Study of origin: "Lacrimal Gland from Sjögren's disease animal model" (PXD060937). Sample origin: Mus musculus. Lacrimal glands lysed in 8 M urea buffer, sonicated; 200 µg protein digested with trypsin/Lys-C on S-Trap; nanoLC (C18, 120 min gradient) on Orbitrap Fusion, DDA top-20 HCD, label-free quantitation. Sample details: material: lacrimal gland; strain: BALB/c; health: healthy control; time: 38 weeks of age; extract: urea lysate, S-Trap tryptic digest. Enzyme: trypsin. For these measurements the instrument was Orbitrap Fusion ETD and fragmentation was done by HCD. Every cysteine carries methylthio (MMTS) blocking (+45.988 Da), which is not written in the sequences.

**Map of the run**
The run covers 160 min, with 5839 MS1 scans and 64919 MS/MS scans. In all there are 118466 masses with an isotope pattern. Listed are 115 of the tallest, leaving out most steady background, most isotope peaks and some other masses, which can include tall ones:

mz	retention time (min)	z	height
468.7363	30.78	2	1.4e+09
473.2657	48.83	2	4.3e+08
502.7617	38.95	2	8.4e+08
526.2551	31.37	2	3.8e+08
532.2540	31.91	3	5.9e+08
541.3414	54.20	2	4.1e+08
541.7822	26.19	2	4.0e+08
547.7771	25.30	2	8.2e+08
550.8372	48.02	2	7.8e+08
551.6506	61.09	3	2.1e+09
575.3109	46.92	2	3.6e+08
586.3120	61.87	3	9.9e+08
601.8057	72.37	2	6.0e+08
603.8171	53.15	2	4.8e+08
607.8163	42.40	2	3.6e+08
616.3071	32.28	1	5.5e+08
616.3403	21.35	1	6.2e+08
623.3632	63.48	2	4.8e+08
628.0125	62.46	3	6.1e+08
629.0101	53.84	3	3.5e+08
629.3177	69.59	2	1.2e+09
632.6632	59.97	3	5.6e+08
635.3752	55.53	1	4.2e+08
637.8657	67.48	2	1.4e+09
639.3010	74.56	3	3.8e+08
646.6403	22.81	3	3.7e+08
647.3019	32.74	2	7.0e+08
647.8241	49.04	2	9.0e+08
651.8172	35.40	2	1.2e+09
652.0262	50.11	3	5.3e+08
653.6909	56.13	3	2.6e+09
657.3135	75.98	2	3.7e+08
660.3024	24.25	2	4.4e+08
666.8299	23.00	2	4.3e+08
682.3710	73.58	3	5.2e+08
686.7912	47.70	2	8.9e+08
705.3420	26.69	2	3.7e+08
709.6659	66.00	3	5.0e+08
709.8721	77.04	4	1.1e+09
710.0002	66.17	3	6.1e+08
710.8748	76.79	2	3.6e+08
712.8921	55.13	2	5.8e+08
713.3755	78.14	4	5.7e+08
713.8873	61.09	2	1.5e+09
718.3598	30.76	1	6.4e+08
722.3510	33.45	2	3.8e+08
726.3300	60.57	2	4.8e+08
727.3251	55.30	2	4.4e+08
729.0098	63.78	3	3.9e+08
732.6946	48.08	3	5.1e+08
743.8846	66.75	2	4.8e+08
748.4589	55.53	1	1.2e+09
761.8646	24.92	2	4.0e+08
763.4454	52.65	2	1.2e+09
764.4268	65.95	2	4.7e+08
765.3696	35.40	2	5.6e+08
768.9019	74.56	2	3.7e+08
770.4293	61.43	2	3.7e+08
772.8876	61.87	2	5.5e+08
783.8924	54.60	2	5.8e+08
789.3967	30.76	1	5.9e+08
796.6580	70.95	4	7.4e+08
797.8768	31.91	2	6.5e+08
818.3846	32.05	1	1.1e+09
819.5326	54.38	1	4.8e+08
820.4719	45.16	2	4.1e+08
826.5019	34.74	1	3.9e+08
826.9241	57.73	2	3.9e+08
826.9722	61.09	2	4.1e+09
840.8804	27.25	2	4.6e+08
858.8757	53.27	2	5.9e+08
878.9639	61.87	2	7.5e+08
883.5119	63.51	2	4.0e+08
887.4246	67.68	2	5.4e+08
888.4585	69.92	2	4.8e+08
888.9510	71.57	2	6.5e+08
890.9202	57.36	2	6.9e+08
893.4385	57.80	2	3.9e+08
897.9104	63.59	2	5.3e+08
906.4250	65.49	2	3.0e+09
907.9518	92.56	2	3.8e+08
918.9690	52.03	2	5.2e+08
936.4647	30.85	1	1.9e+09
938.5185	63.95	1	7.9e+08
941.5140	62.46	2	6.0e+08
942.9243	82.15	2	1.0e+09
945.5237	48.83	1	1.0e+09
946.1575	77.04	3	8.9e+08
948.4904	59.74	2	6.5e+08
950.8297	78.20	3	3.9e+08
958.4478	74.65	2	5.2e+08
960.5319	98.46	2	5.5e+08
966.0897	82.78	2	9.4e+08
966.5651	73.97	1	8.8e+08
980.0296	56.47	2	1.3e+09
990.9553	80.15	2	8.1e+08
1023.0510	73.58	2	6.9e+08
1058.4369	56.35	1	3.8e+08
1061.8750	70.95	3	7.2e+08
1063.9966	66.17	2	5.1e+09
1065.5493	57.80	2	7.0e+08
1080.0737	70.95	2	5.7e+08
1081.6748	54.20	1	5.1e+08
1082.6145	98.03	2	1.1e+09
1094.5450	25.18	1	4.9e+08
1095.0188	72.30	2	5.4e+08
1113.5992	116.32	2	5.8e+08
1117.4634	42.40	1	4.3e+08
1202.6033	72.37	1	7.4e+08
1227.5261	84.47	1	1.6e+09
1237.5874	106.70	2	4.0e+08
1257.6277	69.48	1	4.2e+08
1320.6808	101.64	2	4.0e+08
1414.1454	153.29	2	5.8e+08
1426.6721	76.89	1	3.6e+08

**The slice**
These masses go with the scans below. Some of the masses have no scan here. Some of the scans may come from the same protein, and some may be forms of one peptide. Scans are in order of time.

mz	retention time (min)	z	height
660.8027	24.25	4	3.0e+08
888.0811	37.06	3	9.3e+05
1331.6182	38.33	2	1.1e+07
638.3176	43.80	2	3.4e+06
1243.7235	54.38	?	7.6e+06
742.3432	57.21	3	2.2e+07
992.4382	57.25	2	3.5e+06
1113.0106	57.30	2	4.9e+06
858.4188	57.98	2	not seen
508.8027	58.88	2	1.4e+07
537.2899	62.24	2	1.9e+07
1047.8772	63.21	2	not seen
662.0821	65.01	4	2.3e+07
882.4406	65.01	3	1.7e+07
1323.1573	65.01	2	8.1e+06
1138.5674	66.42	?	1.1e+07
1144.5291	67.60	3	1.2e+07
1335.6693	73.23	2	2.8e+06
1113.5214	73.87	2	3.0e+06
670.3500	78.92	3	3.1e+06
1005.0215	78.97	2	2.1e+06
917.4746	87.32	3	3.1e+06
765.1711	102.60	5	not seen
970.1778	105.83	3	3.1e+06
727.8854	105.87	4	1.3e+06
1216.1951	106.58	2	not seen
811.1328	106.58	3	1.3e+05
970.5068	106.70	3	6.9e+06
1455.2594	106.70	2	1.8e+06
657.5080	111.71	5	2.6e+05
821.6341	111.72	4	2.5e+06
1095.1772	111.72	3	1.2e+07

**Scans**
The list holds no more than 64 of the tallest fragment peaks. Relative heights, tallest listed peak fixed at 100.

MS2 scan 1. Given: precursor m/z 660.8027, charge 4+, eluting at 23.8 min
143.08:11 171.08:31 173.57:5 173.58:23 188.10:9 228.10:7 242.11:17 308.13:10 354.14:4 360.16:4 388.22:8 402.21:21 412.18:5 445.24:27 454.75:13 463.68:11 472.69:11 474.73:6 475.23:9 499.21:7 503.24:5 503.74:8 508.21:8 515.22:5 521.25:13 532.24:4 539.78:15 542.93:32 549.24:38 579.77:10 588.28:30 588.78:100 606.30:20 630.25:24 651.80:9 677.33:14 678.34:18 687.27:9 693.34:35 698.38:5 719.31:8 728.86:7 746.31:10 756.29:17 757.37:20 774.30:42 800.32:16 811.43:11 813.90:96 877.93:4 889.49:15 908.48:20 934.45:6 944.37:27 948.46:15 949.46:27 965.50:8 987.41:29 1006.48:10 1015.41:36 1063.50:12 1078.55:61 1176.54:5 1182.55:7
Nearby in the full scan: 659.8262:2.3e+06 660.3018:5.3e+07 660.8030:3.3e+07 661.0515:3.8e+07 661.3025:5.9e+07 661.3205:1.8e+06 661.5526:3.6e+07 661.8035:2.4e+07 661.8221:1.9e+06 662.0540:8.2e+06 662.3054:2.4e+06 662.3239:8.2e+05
Annotation: none made
Putative IDs: no confident match

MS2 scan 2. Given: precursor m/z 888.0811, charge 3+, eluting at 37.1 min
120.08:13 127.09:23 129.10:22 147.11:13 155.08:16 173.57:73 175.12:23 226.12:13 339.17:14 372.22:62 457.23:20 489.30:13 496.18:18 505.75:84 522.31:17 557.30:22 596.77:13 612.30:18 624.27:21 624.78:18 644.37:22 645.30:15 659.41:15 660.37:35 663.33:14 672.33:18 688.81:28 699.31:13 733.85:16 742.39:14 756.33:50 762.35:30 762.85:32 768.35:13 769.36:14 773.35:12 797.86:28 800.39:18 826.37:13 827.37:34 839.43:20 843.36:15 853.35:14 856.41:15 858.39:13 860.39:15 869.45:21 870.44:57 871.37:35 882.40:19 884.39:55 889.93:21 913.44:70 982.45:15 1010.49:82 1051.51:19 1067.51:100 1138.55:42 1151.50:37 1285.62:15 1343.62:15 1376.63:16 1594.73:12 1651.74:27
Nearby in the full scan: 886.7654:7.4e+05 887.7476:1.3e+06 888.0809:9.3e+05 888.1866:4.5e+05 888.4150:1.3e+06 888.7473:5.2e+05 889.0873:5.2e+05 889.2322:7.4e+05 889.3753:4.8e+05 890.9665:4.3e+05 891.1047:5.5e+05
Annotation:
175.12  y1
699.31  b6
756.33  b7
1067.51  y10-NH3
839.43  y17-H2O++
853.35  b9-NH3
1151.50  b12-H2O
882.40  prec-NH3+++
Putative IDs:
1. REPDSNGGGPTTTGGPPAGAEEAQRPR, probability 0.35

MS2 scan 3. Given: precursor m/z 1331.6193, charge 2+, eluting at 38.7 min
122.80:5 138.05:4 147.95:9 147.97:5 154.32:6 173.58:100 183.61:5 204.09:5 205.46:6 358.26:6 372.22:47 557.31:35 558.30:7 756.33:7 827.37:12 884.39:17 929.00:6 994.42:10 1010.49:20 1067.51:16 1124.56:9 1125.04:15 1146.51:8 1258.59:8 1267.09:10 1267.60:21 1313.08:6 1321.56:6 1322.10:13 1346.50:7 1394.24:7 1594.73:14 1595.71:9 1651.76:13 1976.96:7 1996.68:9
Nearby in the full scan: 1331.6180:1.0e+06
Annotation:
1594.73  y15
1651.76  y16
1010.49  b9
1067.51  b10
1322.10  prec-H2O++
Putative IDs:
1. EELEPELLGGPREDCPGAGGTAVYR at M+1, probability 0.45

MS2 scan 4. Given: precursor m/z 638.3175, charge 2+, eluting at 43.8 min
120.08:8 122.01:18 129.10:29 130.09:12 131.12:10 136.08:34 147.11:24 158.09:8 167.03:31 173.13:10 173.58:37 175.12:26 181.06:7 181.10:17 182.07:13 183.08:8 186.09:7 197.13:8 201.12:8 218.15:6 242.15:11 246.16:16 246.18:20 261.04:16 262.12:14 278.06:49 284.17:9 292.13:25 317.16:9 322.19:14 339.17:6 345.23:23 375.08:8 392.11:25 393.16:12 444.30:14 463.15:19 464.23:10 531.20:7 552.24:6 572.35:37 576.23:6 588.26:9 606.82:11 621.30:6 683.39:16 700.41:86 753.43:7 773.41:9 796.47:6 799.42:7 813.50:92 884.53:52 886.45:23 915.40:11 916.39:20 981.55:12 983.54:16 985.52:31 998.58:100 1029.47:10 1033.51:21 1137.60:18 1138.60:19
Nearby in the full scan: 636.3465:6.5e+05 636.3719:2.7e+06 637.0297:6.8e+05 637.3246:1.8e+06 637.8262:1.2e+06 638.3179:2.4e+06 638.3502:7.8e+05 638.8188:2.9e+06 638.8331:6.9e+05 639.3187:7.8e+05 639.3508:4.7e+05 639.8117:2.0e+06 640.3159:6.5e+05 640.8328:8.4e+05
Annotation:
175.12  y1
246.16  y2
345.23  y3
444.30  y4
572.35  y5
700.41  y6
813.50  y7
884.53  y8
998.58  y9
278.06  b2
392.11  b3
463.15  b4
576.23  b5
158.09  y1-NH3
683.39  y6-NH3
796.47  y7-NH3
981.55  y9-NH3
261.04  b2-NH3
375.08  b3-NH3
122.01  a1
186.09  NA internal
242.15  LQ internal
Putative IDs:
1. CQNALQQVVAR, probability 0.99

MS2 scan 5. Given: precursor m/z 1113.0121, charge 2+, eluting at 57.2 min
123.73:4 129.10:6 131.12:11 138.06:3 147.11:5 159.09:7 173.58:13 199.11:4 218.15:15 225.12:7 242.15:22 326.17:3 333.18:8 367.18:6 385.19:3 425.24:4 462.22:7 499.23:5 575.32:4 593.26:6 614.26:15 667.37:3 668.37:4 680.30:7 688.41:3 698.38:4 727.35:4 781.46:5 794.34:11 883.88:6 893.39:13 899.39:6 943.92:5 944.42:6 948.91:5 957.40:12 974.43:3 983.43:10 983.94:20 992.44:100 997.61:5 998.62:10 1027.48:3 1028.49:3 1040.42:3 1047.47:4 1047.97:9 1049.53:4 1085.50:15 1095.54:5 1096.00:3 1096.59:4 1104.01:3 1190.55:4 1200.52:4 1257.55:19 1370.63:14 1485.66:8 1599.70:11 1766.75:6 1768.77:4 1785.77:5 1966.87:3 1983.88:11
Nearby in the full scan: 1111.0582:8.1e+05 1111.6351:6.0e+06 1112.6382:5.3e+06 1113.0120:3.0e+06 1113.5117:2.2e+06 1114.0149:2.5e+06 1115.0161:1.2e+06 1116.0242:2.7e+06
Annotation:
147.11  y1
218.15  y2
333.18  y3
462.22  y4
593.26  y5
680.30  y6
794.34  y7
957.40  y8
1085.50  y9
1200.52  y10
1257.55  y11
1370.63  y12
1485.66  y13
1599.70  y14
1785.77  y15
893.39  y15++
943.92  y16++
1983.88  y17
992.44  y17++
242.15  b2
129.10  y1-H2O
1768.77  y15-NH3
1966.87  y17-NH3
983.43  y17-H2O++
983.94  y17-NH3++
1047.47  y18-H2O++
1047.97  y18-NH3++
225.12  b2-NH3
1104.01  prec-H2O++
199.11  PT internal
367.18  PTW-H2O internal
385.19  PTW internal
499.23  PTWN internal
614.26  PTWND internal
727.35  PTWNDL internal
159.09  imm. W
944.42  y16++ M+1
Putative IDs:
1. LQPTWNDLGDKYNSMEDAK, probability 0.99

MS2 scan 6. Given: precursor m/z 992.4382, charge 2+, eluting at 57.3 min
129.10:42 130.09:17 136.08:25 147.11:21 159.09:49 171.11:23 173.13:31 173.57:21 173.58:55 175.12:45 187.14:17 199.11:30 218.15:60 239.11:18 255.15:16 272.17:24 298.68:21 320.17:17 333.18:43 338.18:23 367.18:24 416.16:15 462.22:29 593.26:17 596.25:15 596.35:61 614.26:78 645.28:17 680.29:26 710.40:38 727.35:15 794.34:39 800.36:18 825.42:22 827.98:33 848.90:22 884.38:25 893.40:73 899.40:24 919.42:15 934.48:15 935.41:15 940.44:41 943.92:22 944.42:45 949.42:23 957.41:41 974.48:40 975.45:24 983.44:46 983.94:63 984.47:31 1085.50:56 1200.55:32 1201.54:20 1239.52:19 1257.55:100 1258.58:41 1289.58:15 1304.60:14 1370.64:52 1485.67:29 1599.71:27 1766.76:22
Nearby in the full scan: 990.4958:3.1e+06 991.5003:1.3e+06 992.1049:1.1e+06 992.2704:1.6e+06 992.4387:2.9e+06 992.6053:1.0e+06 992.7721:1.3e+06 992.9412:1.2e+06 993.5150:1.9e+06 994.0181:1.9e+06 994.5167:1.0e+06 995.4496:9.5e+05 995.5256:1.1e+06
Against scan 5, the neutral mass is about 241.15 Da lighter. Shared peaks include scan 5's y8, y9, y11, y12, y13, y14, y15++ and y16++.
Annotation:
147.11  y1
218.15  y2
333.18  y3
462.22  y4
593.26  y5
680.29  y6
794.34  y7
957.41  y8
1085.50  y9
1200.55  y10
1257.55  y11
1370.64  y12
1485.67  y13
1599.71  y14
800.36  y14++
893.40  y15++
943.92  y16++
199.11  b2
614.26  b5
727.35  b6
899.40  b8
1304.60  b11
1766.76  b15
129.10  y1-H2O
130.09  y1-NH3
1239.52  y11-H2O
884.38  y15-H2O++
935.41  y16-NH3++
367.18  b3-H2O
596.25  b5-H2O
171.11  a2
983.44  prec-H2O++
983.94  prec-NH3++
416.16  WND internal
136.08  imm. Y
159.09  imm. W
944.42  y16++ M+1
Putative IDs:
1. PTWNDLGDKYNSMEDAK, probability 0.99

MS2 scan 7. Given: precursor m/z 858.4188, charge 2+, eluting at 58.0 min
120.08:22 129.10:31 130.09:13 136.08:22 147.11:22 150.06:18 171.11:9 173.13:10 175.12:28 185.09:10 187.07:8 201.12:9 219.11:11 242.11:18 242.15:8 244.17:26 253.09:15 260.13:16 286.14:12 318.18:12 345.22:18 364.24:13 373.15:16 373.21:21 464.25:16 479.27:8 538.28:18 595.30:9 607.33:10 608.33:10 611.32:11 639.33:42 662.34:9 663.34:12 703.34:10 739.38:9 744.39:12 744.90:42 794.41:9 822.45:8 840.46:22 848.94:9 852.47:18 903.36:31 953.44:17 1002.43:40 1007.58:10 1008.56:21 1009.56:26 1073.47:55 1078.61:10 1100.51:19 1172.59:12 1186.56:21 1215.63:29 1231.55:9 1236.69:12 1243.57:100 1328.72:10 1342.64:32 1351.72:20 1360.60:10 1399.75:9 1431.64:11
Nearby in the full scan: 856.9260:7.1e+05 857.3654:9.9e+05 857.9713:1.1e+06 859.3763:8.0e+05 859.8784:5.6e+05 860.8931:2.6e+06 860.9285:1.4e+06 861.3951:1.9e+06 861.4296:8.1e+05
Annotation:
175.12  y1
538.28  y4
639.33  y5
903.36  y7
1002.43  y8
1073.47  y9
1186.56  y10
1243.57  y11
1342.64  y12
260.13  b3
373.21  b4
185.09  b2-H2O
242.11  b3-H2O
345.22  a4
242.15  GLA internal
Putative IDs:
1. TTGLVGLAVCDTPHER at M+1, probability 0.99

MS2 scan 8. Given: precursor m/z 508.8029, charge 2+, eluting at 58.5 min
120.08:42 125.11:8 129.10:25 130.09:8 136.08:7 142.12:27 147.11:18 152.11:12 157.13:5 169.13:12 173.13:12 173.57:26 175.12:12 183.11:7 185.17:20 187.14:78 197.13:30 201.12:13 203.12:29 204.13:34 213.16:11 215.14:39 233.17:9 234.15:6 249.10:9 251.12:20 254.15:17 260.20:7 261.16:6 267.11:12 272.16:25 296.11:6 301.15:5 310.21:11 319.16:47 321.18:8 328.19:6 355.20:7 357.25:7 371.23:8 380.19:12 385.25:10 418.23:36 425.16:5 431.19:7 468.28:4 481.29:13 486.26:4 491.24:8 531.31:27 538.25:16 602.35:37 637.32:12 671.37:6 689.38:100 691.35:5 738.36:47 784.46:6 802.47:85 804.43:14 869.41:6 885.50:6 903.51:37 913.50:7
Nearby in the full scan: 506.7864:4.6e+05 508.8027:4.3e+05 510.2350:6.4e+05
Annotation:
147.11  y1
204.13  y2
319.16  y3
418.23  y4
531.31  y5
602.35  y6
689.38  y7
802.47  y8
903.51  y9
215.14  b2
129.10  y1-H2O
130.09  y1-NH3
301.15  y3-H2O
671.37  y7-H2O
784.46  y8-H2O
885.50  y9-H2O
197.13  b2-H2O
310.21  b3-H2O
468.28  b5-H2O
187.14  a2
173.13  LS-CO internal
183.11  LS-H2O internal
185.17  LV-CO internal
201.12  LS internal
213.16  LV internal
254.15  LSA-H2O internal
272.16  LSA internal
328.19  LVD internal
371.23  SALV internal
385.25  LSAL internal
Putative IDs:
1. LTLSALVDGK, probability 0.99
Probably mixed in: FMTVLCTR (2+, m/z 508.74): y1 175.12, y3 425.16, y4 538.25, y5 637.32, y6 738.36, y7 869.41

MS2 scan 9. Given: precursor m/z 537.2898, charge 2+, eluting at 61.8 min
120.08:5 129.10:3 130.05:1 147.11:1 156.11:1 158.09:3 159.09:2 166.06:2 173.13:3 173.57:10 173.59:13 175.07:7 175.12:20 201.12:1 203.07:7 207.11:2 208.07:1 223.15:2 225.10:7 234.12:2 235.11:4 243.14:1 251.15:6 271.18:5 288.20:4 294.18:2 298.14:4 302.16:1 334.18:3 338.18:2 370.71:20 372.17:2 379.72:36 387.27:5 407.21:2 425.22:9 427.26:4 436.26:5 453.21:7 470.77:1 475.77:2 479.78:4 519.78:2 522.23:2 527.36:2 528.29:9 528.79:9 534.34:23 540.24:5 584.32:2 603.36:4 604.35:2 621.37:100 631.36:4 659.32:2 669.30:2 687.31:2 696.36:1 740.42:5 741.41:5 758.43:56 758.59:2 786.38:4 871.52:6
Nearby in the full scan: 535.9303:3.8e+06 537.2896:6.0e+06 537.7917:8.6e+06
Annotation:
175.12  y1
288.20  y2
387.27  y3
534.34  y4
621.37  y5
758.43  y6
379.72  y6++
871.52  y7
436.26  y7++
479.78  y8++
203.07  b2
453.21  b4
540.24  b5
687.31  b6
786.38  b7
158.09  y1-NH3
271.18  y2-NH3
603.36  y5-H2O
740.42  y6-H2O
741.41  y6-NH3
370.71  y6-H2O++
427.26  y7-H2O++
470.77  y8-H2O++
298.14  b3-H2O
522.23  b5-H2O
669.30  b6-H2O
175.07  a2
425.22  a4
659.32  a6
528.29  prec-H2O++
173.13  SL-CO internal
201.12  SL internal
207.11  SF-CO internal
223.15  LH-CO internal
225.10  HS internal
235.11  SF internal
251.15  LH internal
334.18  SFV internal
338.18  SLH internal
372.17  HSF internal
120.08  imm. F
528.79  prec-H2O++ M+1
Putative IDs:
1. DSLHSFVLR, probability 0.99

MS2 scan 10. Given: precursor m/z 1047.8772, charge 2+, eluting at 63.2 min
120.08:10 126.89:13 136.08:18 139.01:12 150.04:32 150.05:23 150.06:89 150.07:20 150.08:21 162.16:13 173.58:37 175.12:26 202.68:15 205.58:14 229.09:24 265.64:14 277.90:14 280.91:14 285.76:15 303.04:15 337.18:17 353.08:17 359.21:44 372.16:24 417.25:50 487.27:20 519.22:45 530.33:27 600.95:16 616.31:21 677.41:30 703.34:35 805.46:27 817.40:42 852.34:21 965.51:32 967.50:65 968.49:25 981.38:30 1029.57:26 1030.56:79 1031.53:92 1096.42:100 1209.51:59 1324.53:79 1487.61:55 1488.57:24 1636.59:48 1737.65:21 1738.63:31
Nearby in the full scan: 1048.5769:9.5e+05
Annotation:
175.12  y1
359.21  y3
487.27  y4
616.31  y5
703.34  y6
852.34  y7
981.38  y8
1096.42  y9
1209.51  y10
1324.53  y11
1487.61  y12
1636.59  y13
1737.65  y14
136.08  imm. Y
Putative IDs:
1. GDGQTCYDIDECSEQPSR, probability 0.99

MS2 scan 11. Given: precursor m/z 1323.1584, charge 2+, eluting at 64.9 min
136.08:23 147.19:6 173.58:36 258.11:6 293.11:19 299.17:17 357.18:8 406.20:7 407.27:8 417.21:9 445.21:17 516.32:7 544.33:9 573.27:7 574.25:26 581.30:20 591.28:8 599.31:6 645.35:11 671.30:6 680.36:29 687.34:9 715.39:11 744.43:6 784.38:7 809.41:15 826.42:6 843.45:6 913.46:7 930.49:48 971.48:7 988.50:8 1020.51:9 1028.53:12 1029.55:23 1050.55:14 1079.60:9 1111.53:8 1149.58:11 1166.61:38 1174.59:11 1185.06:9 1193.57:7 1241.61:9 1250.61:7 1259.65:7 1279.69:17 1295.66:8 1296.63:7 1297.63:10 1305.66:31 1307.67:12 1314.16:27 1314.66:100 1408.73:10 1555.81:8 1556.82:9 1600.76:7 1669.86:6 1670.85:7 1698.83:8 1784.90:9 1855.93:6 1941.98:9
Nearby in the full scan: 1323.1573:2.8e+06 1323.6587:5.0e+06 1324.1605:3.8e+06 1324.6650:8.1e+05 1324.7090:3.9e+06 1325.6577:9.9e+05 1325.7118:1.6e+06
Annotation:
407.27  y3
544.33  y4
715.39  y6
843.45  y7
930.49  y8
1029.55  y9
1166.61  y10
1279.69  y11
1408.73  y12
1555.81  y13
1669.86  y14
1941.98  y17
971.48  y17++
299.17  b3
591.28  b5
1193.57  b21++
826.42  y7-NH3
913.46  y8-NH3
1149.58  y10-NH3
1250.61  y22-NH3++
445.21  b4-NH3
573.27  b5-H2O
574.25  b5-NH3
687.34  b6-NH3
1698.83  b15-NH3
1111.53  b20-NH3++
1185.06  b21-NH3++
1241.61  b22-NH3++
1314.16  prec-H2O++
1314.66  prec-NH3++
293.11  YE internal
406.20  LYE internal
136.08  imm. Y
1556.82  y13 M+1
Putative IDs:
1. QGLYELSANNFELHVSQGNHFIK, probability 0.99

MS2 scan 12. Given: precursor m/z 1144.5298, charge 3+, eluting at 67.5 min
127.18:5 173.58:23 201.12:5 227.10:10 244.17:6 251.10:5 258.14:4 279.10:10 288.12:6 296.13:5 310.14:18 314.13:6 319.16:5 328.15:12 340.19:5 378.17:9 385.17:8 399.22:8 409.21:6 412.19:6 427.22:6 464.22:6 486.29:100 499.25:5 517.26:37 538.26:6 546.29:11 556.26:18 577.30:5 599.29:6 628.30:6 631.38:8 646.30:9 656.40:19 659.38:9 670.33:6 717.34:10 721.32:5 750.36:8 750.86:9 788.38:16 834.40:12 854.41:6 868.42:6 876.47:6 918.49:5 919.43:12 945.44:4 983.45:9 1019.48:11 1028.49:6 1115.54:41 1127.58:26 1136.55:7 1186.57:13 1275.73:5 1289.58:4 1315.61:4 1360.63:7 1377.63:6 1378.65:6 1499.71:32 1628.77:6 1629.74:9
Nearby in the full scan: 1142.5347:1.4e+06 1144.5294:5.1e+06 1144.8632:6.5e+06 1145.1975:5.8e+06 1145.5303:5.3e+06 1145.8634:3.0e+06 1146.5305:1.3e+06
Annotation:
319.16  y3
517.26  y5
646.30  y6
717.34  y7
788.38  y8
919.43  y9
1115.54  y11
1186.57  y12
1315.61  y13
1499.71  y15
750.36  y15++
279.10  b2
378.17  b3
721.32  b6
834.40  b7
1019.48  b9
1377.63  b13
499.25  y5-H2O
628.30  y6-H2O
945.44  b8-NH3
1289.58  b12-NH3
251.10  a2
288.12  SEA internal
296.13  EPS-H2O internal
310.14  PET-H2O internal
314.13  EPS internal
328.15  PET internal
385.17  PSEA internal
427.22  PETV internal
556.26  PETVE internal
599.29  PVMAAE internal
750.86  y15++ M+1
Putative IDs:
1. DYVQSQLQGSEAAPETVEPSEAPVMAAEPTGDK, probability 0.99

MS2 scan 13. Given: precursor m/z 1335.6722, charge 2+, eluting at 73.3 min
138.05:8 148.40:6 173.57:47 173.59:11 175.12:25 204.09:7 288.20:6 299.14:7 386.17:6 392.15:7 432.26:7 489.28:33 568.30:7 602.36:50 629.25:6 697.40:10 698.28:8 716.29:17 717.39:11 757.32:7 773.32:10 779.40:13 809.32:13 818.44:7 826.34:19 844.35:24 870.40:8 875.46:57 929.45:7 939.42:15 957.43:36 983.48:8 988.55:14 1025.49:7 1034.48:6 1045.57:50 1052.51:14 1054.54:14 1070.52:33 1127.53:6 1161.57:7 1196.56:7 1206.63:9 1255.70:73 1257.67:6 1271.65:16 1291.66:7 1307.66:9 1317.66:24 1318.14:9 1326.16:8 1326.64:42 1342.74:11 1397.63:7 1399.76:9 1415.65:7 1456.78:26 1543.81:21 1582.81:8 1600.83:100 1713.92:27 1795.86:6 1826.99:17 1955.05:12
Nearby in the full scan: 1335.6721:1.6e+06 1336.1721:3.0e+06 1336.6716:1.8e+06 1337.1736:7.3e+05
Annotation:
175.12  y1
288.20  y2
432.26  y4
489.28  y5
602.36  y6
717.39  y7
818.44  y8
875.46  y9
988.55  y10
1045.57  y11
1255.70  y13
1342.74  y14
1399.76  y15
1456.78  y16
1543.81  y17
1600.83  y18
1713.92  y19
1826.99  y20
1955.05  y22
299.14  b4
386.17  b5
716.29  b9
773.32  b10
844.35  b11
957.43  b12
1070.52  b13
1127.53  b14
1415.65  b18
1795.86  b22
1582.81  y18-H2O
698.28  b9-H2O
826.34  b11-H2O
939.42  b12-H2O
1052.51  b13-H2O
1196.56  b15-H2O
1397.63  b18-H2O
Putative IDs:
1. SPGGSSGGEGALIGSGGSPLGLGTDIGGSIR, probability 0.99

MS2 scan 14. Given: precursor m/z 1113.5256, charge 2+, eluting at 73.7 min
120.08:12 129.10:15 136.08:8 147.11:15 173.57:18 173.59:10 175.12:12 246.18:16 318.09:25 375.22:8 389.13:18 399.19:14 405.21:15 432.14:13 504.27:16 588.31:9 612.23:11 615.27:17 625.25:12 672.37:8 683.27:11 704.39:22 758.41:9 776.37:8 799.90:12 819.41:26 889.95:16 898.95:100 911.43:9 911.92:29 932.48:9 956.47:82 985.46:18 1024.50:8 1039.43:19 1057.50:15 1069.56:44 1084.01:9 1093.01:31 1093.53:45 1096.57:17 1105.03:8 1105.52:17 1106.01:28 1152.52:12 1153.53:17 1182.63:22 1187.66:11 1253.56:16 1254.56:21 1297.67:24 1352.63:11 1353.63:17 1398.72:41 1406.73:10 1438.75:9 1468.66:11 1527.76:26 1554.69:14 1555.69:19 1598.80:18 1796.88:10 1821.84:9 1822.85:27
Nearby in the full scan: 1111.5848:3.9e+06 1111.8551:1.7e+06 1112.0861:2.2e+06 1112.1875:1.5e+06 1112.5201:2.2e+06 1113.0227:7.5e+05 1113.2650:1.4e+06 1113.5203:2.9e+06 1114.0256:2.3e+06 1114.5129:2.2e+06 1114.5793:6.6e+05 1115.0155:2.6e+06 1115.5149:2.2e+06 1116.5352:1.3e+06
Annotation:
175.12  y1
625.25  y5
1039.43  y9
1152.52  y10
1253.56  y11
1352.63  y12
1554.69  y14
1821.84  y17
911.43  y17++
405.21  b3
672.37  b6
956.47  b9-NH3
1105.03  prec-NH3++
120.08  imm. F
1254.56  y11 M+1
1353.63  y12 M+1
1555.69  y14 M+1
Putative IDs:
1. KEFPGLSDVTIAEVDCTAER, probability 0.90

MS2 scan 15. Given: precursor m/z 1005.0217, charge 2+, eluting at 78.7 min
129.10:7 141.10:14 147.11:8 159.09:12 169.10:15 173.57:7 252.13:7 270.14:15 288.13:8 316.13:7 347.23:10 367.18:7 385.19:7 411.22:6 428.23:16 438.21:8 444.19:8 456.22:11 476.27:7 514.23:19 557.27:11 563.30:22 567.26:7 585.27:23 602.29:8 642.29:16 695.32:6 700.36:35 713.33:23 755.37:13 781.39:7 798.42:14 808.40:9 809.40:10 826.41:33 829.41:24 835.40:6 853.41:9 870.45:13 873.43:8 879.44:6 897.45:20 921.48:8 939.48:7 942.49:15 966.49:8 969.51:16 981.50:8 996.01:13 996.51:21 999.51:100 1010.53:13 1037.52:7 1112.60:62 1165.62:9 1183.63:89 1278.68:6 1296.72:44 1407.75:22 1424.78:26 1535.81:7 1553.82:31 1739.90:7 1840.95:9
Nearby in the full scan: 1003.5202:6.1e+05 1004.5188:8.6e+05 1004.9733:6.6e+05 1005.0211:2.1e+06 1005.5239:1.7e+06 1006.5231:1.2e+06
Annotation:
147.11  y1
347.23  y3
476.27  y4
563.30  y5
700.36  y6
829.41  y7
942.49  y8
999.51  y9
1112.60  y10
1183.63  y11
1296.72  y12
1424.78  y13
1553.82  y14
1739.90  y15
870.45  y15++
1840.95  y16
969.51  y17++
169.10  b2
270.14  b3
456.22  b4
585.27  b5
713.33  b6
826.41  b7
897.45  b8
1010.53  b9
129.10  y1-H2O
981.50  y9-H2O
1165.62  y11-H2O
1407.75  y13-NH3
1535.81  y14-H2O
252.13  b3-H2O
438.21  b4-H2O
567.26  b5-H2O
695.32  b6-H2O
808.40  b7-H2O
879.44  b8-H2O
873.43  b16-H2O++
141.10  a2
428.23  a4
557.27  a5
798.42  a7
996.01  prec-H2O++
996.51  prec-NH3++
288.13  TW internal
316.13  WE internal
367.18  PTW-H2O internal
385.19  PTW internal
444.19  WEQ internal
514.23  PTWE internal
642.29  PTWEQ internal
755.37  PTWEQL internal
159.09  imm. W
Putative IDs:
1. APTWEQLALGLEHSETVK, probability 0.99

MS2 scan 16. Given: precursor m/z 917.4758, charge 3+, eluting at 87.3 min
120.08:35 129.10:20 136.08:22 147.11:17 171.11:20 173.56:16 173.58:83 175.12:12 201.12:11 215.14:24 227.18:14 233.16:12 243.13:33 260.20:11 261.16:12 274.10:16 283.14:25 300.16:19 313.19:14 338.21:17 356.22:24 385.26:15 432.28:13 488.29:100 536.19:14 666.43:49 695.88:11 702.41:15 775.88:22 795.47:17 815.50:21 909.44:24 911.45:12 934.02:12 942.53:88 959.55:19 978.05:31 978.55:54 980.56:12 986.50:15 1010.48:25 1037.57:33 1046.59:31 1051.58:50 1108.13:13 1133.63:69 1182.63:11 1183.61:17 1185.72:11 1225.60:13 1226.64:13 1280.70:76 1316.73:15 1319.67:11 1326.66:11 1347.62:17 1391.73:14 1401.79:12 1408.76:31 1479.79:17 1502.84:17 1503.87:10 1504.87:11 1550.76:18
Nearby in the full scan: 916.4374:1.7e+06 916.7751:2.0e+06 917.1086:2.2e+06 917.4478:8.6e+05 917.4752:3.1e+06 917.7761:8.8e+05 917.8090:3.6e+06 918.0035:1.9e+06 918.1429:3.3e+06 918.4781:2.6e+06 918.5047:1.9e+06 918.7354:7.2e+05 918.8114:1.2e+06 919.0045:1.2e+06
Annotation:
147.11  y1
432.28  y4
815.50  y8
1185.72  y11
1401.79  y13
1502.84  y14
942.53  y18++
978.05  y19++
1051.58  y20++
1108.13  y21++
1182.63  y22++
171.11  b2
300.16  b3
536.19  b5
129.10  y1-H2O
201.12  y2-NH3
934.02  y18-NH3++
274.10  GES internal
283.14  PAN internal
313.19  IQA internal
120.08  imm. F
978.55  y19++ M+1
Putative IDs:
1. LGESCIFAPANVTSEKEIQAALTLAK, probability 0.99
Probably mixed in: ELLAQFSSGSLTLPMLK (2+, m/z 918.00): b2 243.13, y2 260.20, b3 356.22, y4 488.29, y10 1046.59, y11 1133.63, y12 1280.70, y13 1408.76, y14 1479.79

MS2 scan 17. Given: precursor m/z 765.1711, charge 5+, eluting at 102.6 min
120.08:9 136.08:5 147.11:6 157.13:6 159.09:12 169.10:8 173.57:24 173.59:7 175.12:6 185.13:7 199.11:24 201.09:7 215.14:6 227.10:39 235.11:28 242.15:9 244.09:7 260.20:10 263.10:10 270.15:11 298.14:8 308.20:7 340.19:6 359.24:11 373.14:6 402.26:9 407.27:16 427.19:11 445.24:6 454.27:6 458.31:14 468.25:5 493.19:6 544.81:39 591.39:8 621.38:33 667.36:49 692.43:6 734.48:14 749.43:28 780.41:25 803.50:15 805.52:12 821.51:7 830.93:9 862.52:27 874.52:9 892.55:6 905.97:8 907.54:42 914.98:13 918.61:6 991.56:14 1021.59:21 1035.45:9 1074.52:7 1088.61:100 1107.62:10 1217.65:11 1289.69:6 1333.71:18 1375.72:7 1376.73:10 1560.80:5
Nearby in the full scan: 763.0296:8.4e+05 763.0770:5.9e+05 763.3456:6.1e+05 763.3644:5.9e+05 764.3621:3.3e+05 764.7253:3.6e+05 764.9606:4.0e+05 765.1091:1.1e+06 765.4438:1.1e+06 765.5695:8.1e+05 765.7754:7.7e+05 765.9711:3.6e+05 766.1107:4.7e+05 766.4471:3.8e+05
Annotation:
147.11  y1
260.20  y2
907.54  y8
454.27  y8++
1107.62  y10
1333.71  y12
667.36  y12++
445.24  y12+++
780.41  y14++
830.93  y15++
914.98  y17++
263.10  b2
493.19  b4
1035.45  b8
905.97  y17-H2O++
235.11  a2
270.15  PAT internal
298.14  EPA internal
340.19  PEL internal
373.14  NEE internal
427.19  EEPA internal
120.08  imm. F
159.09  imm. W
Putative IDs:
1. DFETLENWMLQTLNEEPATPEPEAEPPRAPELK, probability 0.90

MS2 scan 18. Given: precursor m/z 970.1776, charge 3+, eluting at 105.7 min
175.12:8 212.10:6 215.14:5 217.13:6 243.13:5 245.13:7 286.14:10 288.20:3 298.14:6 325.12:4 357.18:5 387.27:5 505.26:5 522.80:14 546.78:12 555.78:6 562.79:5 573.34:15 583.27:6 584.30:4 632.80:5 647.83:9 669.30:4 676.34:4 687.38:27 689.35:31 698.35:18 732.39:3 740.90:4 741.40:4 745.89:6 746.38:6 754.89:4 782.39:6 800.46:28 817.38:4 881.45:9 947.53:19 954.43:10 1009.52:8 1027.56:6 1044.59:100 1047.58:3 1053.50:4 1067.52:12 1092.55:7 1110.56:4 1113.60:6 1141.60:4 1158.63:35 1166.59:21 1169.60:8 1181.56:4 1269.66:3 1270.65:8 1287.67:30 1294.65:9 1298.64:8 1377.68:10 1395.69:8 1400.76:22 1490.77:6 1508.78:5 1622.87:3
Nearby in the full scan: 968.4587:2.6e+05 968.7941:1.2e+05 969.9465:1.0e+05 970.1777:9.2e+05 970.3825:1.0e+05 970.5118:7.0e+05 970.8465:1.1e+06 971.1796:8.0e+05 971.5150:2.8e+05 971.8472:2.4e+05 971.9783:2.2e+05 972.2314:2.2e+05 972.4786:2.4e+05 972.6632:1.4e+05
Annotation:
175.12  y1
288.20  y2
387.27  y3
573.34  y5
687.38  y6
800.46  y7
947.53  y8
1044.59  y9
522.80  y9++
1158.63  y10
1287.67  y11
1400.76  y12
286.14  b3
583.27  b6
817.38  b8
954.43  b9
1067.52  b10
1166.59  b11
1294.65  b12
647.83  b12++
1395.69  b13
698.35  b13++
1508.78  b14
754.89  b14++
1027.56  y9-NH3
1141.60  y10-NH3
1269.66  y11-H2O
1270.65  y11-NH3
1377.68  b13-H2O
689.35  b13-H2O++
1490.77  b14-H2O
745.89  b14-H2O++
746.38  b14-NH3++
212.10  NP internal
215.14  TI internal
217.13  PF-CO internal
243.13  IE internal
245.13  PF internal
298.14  PAE internal
357.18  IEN internal
669.30  PAEYAH internal
Putative IDs:
1. LGDPAEYAHLVQTIIENPFLNGEVIR, probability 0.99

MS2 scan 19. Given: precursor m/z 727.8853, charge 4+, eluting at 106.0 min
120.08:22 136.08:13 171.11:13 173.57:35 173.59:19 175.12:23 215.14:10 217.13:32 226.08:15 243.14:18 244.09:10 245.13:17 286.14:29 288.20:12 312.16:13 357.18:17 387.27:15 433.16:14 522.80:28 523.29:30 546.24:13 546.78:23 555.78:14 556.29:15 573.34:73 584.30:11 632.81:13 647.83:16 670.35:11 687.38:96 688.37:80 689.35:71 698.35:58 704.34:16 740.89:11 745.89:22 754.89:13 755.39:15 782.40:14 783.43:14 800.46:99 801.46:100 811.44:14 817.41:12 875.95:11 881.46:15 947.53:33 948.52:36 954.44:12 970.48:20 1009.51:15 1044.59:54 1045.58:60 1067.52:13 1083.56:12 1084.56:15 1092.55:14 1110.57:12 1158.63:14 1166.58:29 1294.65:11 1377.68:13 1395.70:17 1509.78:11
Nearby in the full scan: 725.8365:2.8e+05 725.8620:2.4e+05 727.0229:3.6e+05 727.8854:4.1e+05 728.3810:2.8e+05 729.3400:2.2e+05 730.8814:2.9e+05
Same neutral mass as scan 18, in a different charge state and at about the same time. The peaks in common include that scan's y3, y5, y6, y7, y8, y9, y9++ and y10.
Annotation:
175.12  y1
288.20  y2
387.27  y3
573.34  y5
687.38  y6
800.46  y7
947.53  y8
1044.59  y9
522.80  y9++
1158.63  y10
171.11  b2
286.14  b3
954.44  b9
1067.52  b10
1166.58  b11
1294.65  b12
647.83  b12++
1395.70  b13
698.35  b13++
754.89  b14++
811.44  b15++
875.95  b16++
670.35  y6-NH3
1377.68  b13-H2O
689.35  b13-H2O++
745.89  b14-H2O++
215.14  TI internal
217.13  PF-CO internal
226.08  EN-H2O internal
243.14  IE internal
244.09  EN internal
245.13  PF internal
357.18  IEN internal
120.08  imm. F
136.08  imm. Y
755.39  b14++ M+1
Putative IDs:
1. LGDPAEYAHLVQTIIENPFLNGEVIR, probability 0.99

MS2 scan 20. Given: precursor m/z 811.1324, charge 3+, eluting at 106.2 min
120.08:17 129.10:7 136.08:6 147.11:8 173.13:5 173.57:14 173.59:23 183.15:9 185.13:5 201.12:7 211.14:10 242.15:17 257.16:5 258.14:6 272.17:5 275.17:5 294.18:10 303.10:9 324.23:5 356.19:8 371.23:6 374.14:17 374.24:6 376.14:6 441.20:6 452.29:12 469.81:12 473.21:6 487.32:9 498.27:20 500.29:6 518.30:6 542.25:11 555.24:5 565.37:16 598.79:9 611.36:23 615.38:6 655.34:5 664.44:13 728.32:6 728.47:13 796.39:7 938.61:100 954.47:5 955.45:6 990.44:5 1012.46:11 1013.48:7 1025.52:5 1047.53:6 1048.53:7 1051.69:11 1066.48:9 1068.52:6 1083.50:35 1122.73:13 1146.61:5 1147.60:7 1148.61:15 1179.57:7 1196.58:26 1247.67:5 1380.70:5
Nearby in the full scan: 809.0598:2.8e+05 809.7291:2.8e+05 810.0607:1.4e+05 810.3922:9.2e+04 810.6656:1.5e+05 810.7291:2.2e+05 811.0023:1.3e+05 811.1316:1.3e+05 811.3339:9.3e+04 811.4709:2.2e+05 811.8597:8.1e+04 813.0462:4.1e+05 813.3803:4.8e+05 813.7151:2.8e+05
Annotation:
147.11  y1
275.17  y2
374.24  y3
487.32  y4
615.38  y5
728.47  y6
938.61  y8
469.81  y8++
1051.69  y9
1122.73  y10
242.15  b2
356.19  b3
796.39  b7
1012.46  b9
1083.50  b10
1196.58  b11
1380.70  b13
129.10  y1-H2O
257.16  y2-H2O
258.14  y2-NH3
1066.48  b10-NH3
1179.57  b11-NH3
183.15  LP-CO internal
185.13  AL internal
211.14  LP internal
324.23  LPL internal
441.20  PDLD internal
452.29  PLLQ internal
565.37  PLLQL internal
664.44  PLLQLV internal
Putative IDs:
1. LQNPDLDSEALLALPLLQLVQK, probability 0.99

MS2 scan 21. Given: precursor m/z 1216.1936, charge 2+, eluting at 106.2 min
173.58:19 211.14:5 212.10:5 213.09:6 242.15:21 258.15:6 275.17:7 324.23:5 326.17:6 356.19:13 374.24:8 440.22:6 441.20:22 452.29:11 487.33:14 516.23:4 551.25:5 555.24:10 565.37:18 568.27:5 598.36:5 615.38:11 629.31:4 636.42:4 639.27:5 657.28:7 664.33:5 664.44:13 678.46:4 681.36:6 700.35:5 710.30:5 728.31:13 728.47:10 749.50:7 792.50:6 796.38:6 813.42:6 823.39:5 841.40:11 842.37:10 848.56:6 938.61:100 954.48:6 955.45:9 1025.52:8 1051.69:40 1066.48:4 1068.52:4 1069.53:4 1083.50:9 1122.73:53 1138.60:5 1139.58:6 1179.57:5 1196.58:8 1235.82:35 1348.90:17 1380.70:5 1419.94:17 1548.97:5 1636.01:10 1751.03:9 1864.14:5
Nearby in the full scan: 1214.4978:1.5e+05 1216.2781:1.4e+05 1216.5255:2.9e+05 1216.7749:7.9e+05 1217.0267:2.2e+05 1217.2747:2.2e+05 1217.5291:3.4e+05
Same neutral mass as scan 20, at another charge and at about the same time. The peaks in common include scan 20's y2, y3, y4, y5, y6, y8, y9 and y10.
Annotation:
275.17  y2
374.24  y3
487.33  y4
615.38  y5
728.47  y6
938.61  y8
1051.69  y9
1122.73  y10
1235.82  y11
1348.90  y12
1419.94  y13
1548.97  y14
1636.01  y15
1751.03  y16
1864.14  y17
242.15  b2
356.19  b3
568.27  b5
681.36  b6
796.38  b7
1083.50  b10
1196.58  b11
1380.70  b13
258.15  y2-NH3
598.36  y5-NH3
551.25  b5-NH3
664.33  b6-NH3
1066.48  b10-NH3
1179.57  b11-NH3
211.14  LP internal
212.10  NP internal
213.09  PD internal
324.23  LPL internal
326.17  PDL internal
440.22  NPDL internal
441.20  PDLD internal
452.29  PLLQ internal
565.37  PLLQL internal
657.28  PDLDSE internal
664.44  PLLQLV internal
Putative IDs:
1. LQNPDLDSEALLALPLLQLVQK, probability 0.99

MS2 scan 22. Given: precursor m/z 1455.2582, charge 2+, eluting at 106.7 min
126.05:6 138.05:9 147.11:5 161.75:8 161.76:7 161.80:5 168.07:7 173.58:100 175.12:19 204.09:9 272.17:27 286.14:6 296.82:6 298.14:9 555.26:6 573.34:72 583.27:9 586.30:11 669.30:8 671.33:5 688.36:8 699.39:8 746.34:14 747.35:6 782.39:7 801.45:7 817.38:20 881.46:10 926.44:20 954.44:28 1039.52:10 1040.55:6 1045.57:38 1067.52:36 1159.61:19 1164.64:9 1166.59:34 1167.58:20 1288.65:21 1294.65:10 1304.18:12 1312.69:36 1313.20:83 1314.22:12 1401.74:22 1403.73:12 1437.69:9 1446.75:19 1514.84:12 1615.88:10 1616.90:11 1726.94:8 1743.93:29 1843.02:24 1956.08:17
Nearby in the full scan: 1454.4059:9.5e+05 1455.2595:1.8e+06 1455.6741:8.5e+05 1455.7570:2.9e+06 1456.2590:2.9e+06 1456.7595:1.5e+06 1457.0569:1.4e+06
Against scan 19, this peptide measures about 0.99 Da heavier. Shared peaks include that scan's b3, b9, b10, b11, b12, y1 and y5. Moved by the same mass: scan 19's y6 to 688.36, y7 to 801.45, y9 to 1045.57, y10 to 1159.61.
Annotation:
175.12  y1
573.34  y5
688.36  y6
801.45  y7
1045.57  y9
1159.61  y10
1288.65  y11
1401.74  y12
1514.84  y13
1615.88  y14
1743.93  y15
1843.02  y16
1956.08  y17
1312.69  y23++
286.14  b3
583.27  b6
746.34  b7
817.38  b8
954.44  b9
1067.52  b10
1166.59  b11
1294.65  b12
671.33  y6-NH3
1304.18  y23-NH3++
926.44  a9
1039.52  a10
1446.75  prec-NH3++
298.14  PAE internal
669.30  PAEYAH internal
1313.20  y23++ M+1
Putative IDs:
1. LGDPAEYAHLVQTIIENPFLN(+0.98)GEVIR, probability 0.99

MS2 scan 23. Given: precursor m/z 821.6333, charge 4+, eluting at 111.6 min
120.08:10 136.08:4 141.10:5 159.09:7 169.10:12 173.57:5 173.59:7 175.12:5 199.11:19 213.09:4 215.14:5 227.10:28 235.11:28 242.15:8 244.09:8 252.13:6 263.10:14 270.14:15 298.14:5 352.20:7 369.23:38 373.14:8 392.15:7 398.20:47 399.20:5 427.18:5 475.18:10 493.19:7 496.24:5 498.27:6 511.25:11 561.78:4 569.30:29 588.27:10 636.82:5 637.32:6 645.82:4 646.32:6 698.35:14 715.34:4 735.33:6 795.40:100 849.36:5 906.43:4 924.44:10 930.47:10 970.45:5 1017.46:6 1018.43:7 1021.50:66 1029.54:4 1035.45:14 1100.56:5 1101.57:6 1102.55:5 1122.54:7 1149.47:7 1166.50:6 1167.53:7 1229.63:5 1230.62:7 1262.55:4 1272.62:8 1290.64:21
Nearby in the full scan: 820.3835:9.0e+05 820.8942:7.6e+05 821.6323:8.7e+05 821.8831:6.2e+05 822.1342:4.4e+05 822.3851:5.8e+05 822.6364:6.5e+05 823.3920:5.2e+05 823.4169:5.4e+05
Against scan 17, the neutral mass is about 538.32 Da lighter. Shared peaks include that scan's b2, b4 and b8. Shifted by that mass, divided by the ion's charge: scan 17's y8 to 369.23 (y3 here), y10 to 569.30 (y5 here), y12 to 795.40 (y7 here), y12++ to 398.20 (y7++ here), y14++ to 511.25 (y9++ here).
Annotation:
175.12  y1
369.23  y3
498.27  y4
569.30  y5
698.35  y6
795.40  y7
398.20  y7++
924.44  y8
1021.50  y9
511.25  y9++
1122.54  y10
561.78  y10++
1290.64  y12
645.82  y12++
263.10  b2
392.15  b3
493.19  b4
735.33  b6
849.36  b7
1035.45  b8
352.20  y3-NH3
906.43  y8-H2O
1272.62  y12-H2O
636.82  y12-H2O++
475.18  b4-H2O
588.27  b5-H2O
1149.47  b9-NH3
1262.55  b10-NH3
235.11  a2
141.10  PA-CO internal
169.10  PA internal
199.11  TP internal
215.14  TL internal
227.10  EP internal
242.15  LQ internal
244.09  EN internal
252.13  PAT-H2O internal
270.14  PAT internal
298.14  EPA internal
373.14  NEE internal
427.18  EEPA internal
496.24  PATPE internal
120.08  imm. F
159.09  imm. W
637.32  y12-H2O++ M+1
646.32  y12++ M+1
Putative IDs:
1. DFETLENWMLQTLNEEPATPEPEAEPPR, probability 0.99

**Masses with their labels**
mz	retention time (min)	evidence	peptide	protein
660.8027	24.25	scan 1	not assigned	-
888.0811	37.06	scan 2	REPDSNGGGPTTTGGPPAGAEEAQRPR (only a guess)	-
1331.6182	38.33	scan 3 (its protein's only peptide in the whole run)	EELEPELLGGPREDCPGAGGTAVYR at M+1 (only a guess)	Lrp11, if the peptide is right (rests on one peptide)
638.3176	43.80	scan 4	CQNALQQVVAR	Gfpt1
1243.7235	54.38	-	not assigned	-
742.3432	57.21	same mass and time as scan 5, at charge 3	LQPTWNDLGDKYNSMEDAK	Txndc5
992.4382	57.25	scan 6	PTWNDLGDKYNSMEDAK	Txndc5
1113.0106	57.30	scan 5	LQPTWNDLGDKYNSMEDAK	Txndc5
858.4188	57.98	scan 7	TTGLVGLAVCDTPHER at M+1	Ndufa5
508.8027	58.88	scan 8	LTLSALVDGK	Vdac2
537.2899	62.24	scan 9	DSLHSFVLR	Txndc5
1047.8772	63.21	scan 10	GDGQTCYDIDECSEQPSR	Nid1
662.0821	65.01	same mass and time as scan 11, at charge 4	QGLYELSANNFELHVSQGNHFIK	Txndc5
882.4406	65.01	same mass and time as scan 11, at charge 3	QGLYELSANNFELHVSQGNHFIK	Txndc5
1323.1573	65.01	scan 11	QGLYELSANNFELHVSQGNHFIK	Txndc5
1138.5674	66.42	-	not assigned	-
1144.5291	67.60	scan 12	DYVQSQLQGSEAAPETVEPSEAPVMAAEPTGDK	Txndc5
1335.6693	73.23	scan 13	SPGGSSGGEGALIGSGGSPLGLGTDIGGSIR	Faah
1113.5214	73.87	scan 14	KEFPGLSDVTIAEVDCTAER	Txndc5
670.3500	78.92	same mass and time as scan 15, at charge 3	APTWEQLALGLEHSETVK	Txndc5
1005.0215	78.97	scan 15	APTWEQLALGLEHSETVK	Txndc5
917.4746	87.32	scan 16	LGESCIFAPANVTSEKEIQAALTLAK	Hsd17b10
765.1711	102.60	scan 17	DFETLENWMLQTLNEEPATPEPEAEPPRAPELK	Txndc5
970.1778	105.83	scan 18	LGDPAEYAHLVQTIIENPFLNGEVIR	Hsd17b10
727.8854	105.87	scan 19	LGDPAEYAHLVQTIIENPFLNGEVIR	Hsd17b10
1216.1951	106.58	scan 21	LQNPDLDSEALLALPLLQLVQK	Faah
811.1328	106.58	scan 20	LQNPDLDSEALLALPLLQLVQK	Faah
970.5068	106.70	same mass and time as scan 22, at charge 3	LGDPAEYAHLVQTIIENPFLN(+0.98)GEVIR	Hsd17b10
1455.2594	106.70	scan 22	LGDPAEYAHLVQTIIENPFLN(+0.98)GEVIR	Hsd17b10
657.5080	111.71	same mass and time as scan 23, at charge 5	DFETLENWMLQTLNEEPATPEPEAEPPR	Txndc5
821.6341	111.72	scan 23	DFETLENWMLQTLNEEPATPEPEAEPPR	Txndc5
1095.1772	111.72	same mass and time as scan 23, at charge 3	DFETLENWMLQTLNEEPATPEPEAEPPR	Txndc5

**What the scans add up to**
- Scans 5, 6, 9, 11, 12, 14, 15, 17 and 23: 9 peptides of Thioredoxin domain-containing protein 5 (Txndc5, Q91W90). These scans cover residues 81-99, 142-197, 210-227, 274-306, 351-370 and 403-411 of its 417 residues.
- Scans 13, 20 and 21: 2 peptides of Fatty-acid amide hydrolase 1 (Faah, O08914). These scans cover residues 64-85 and 213-243 of its 579 residues.
- Scans 16, 18, 19 and 22: 2 peptides of 3-hydroxyacyl-CoA dehydrogenase type-2 (Hsd17b10, A2AFQ2). These scans cover residues 54-79 and 237-262 of its 271 residues.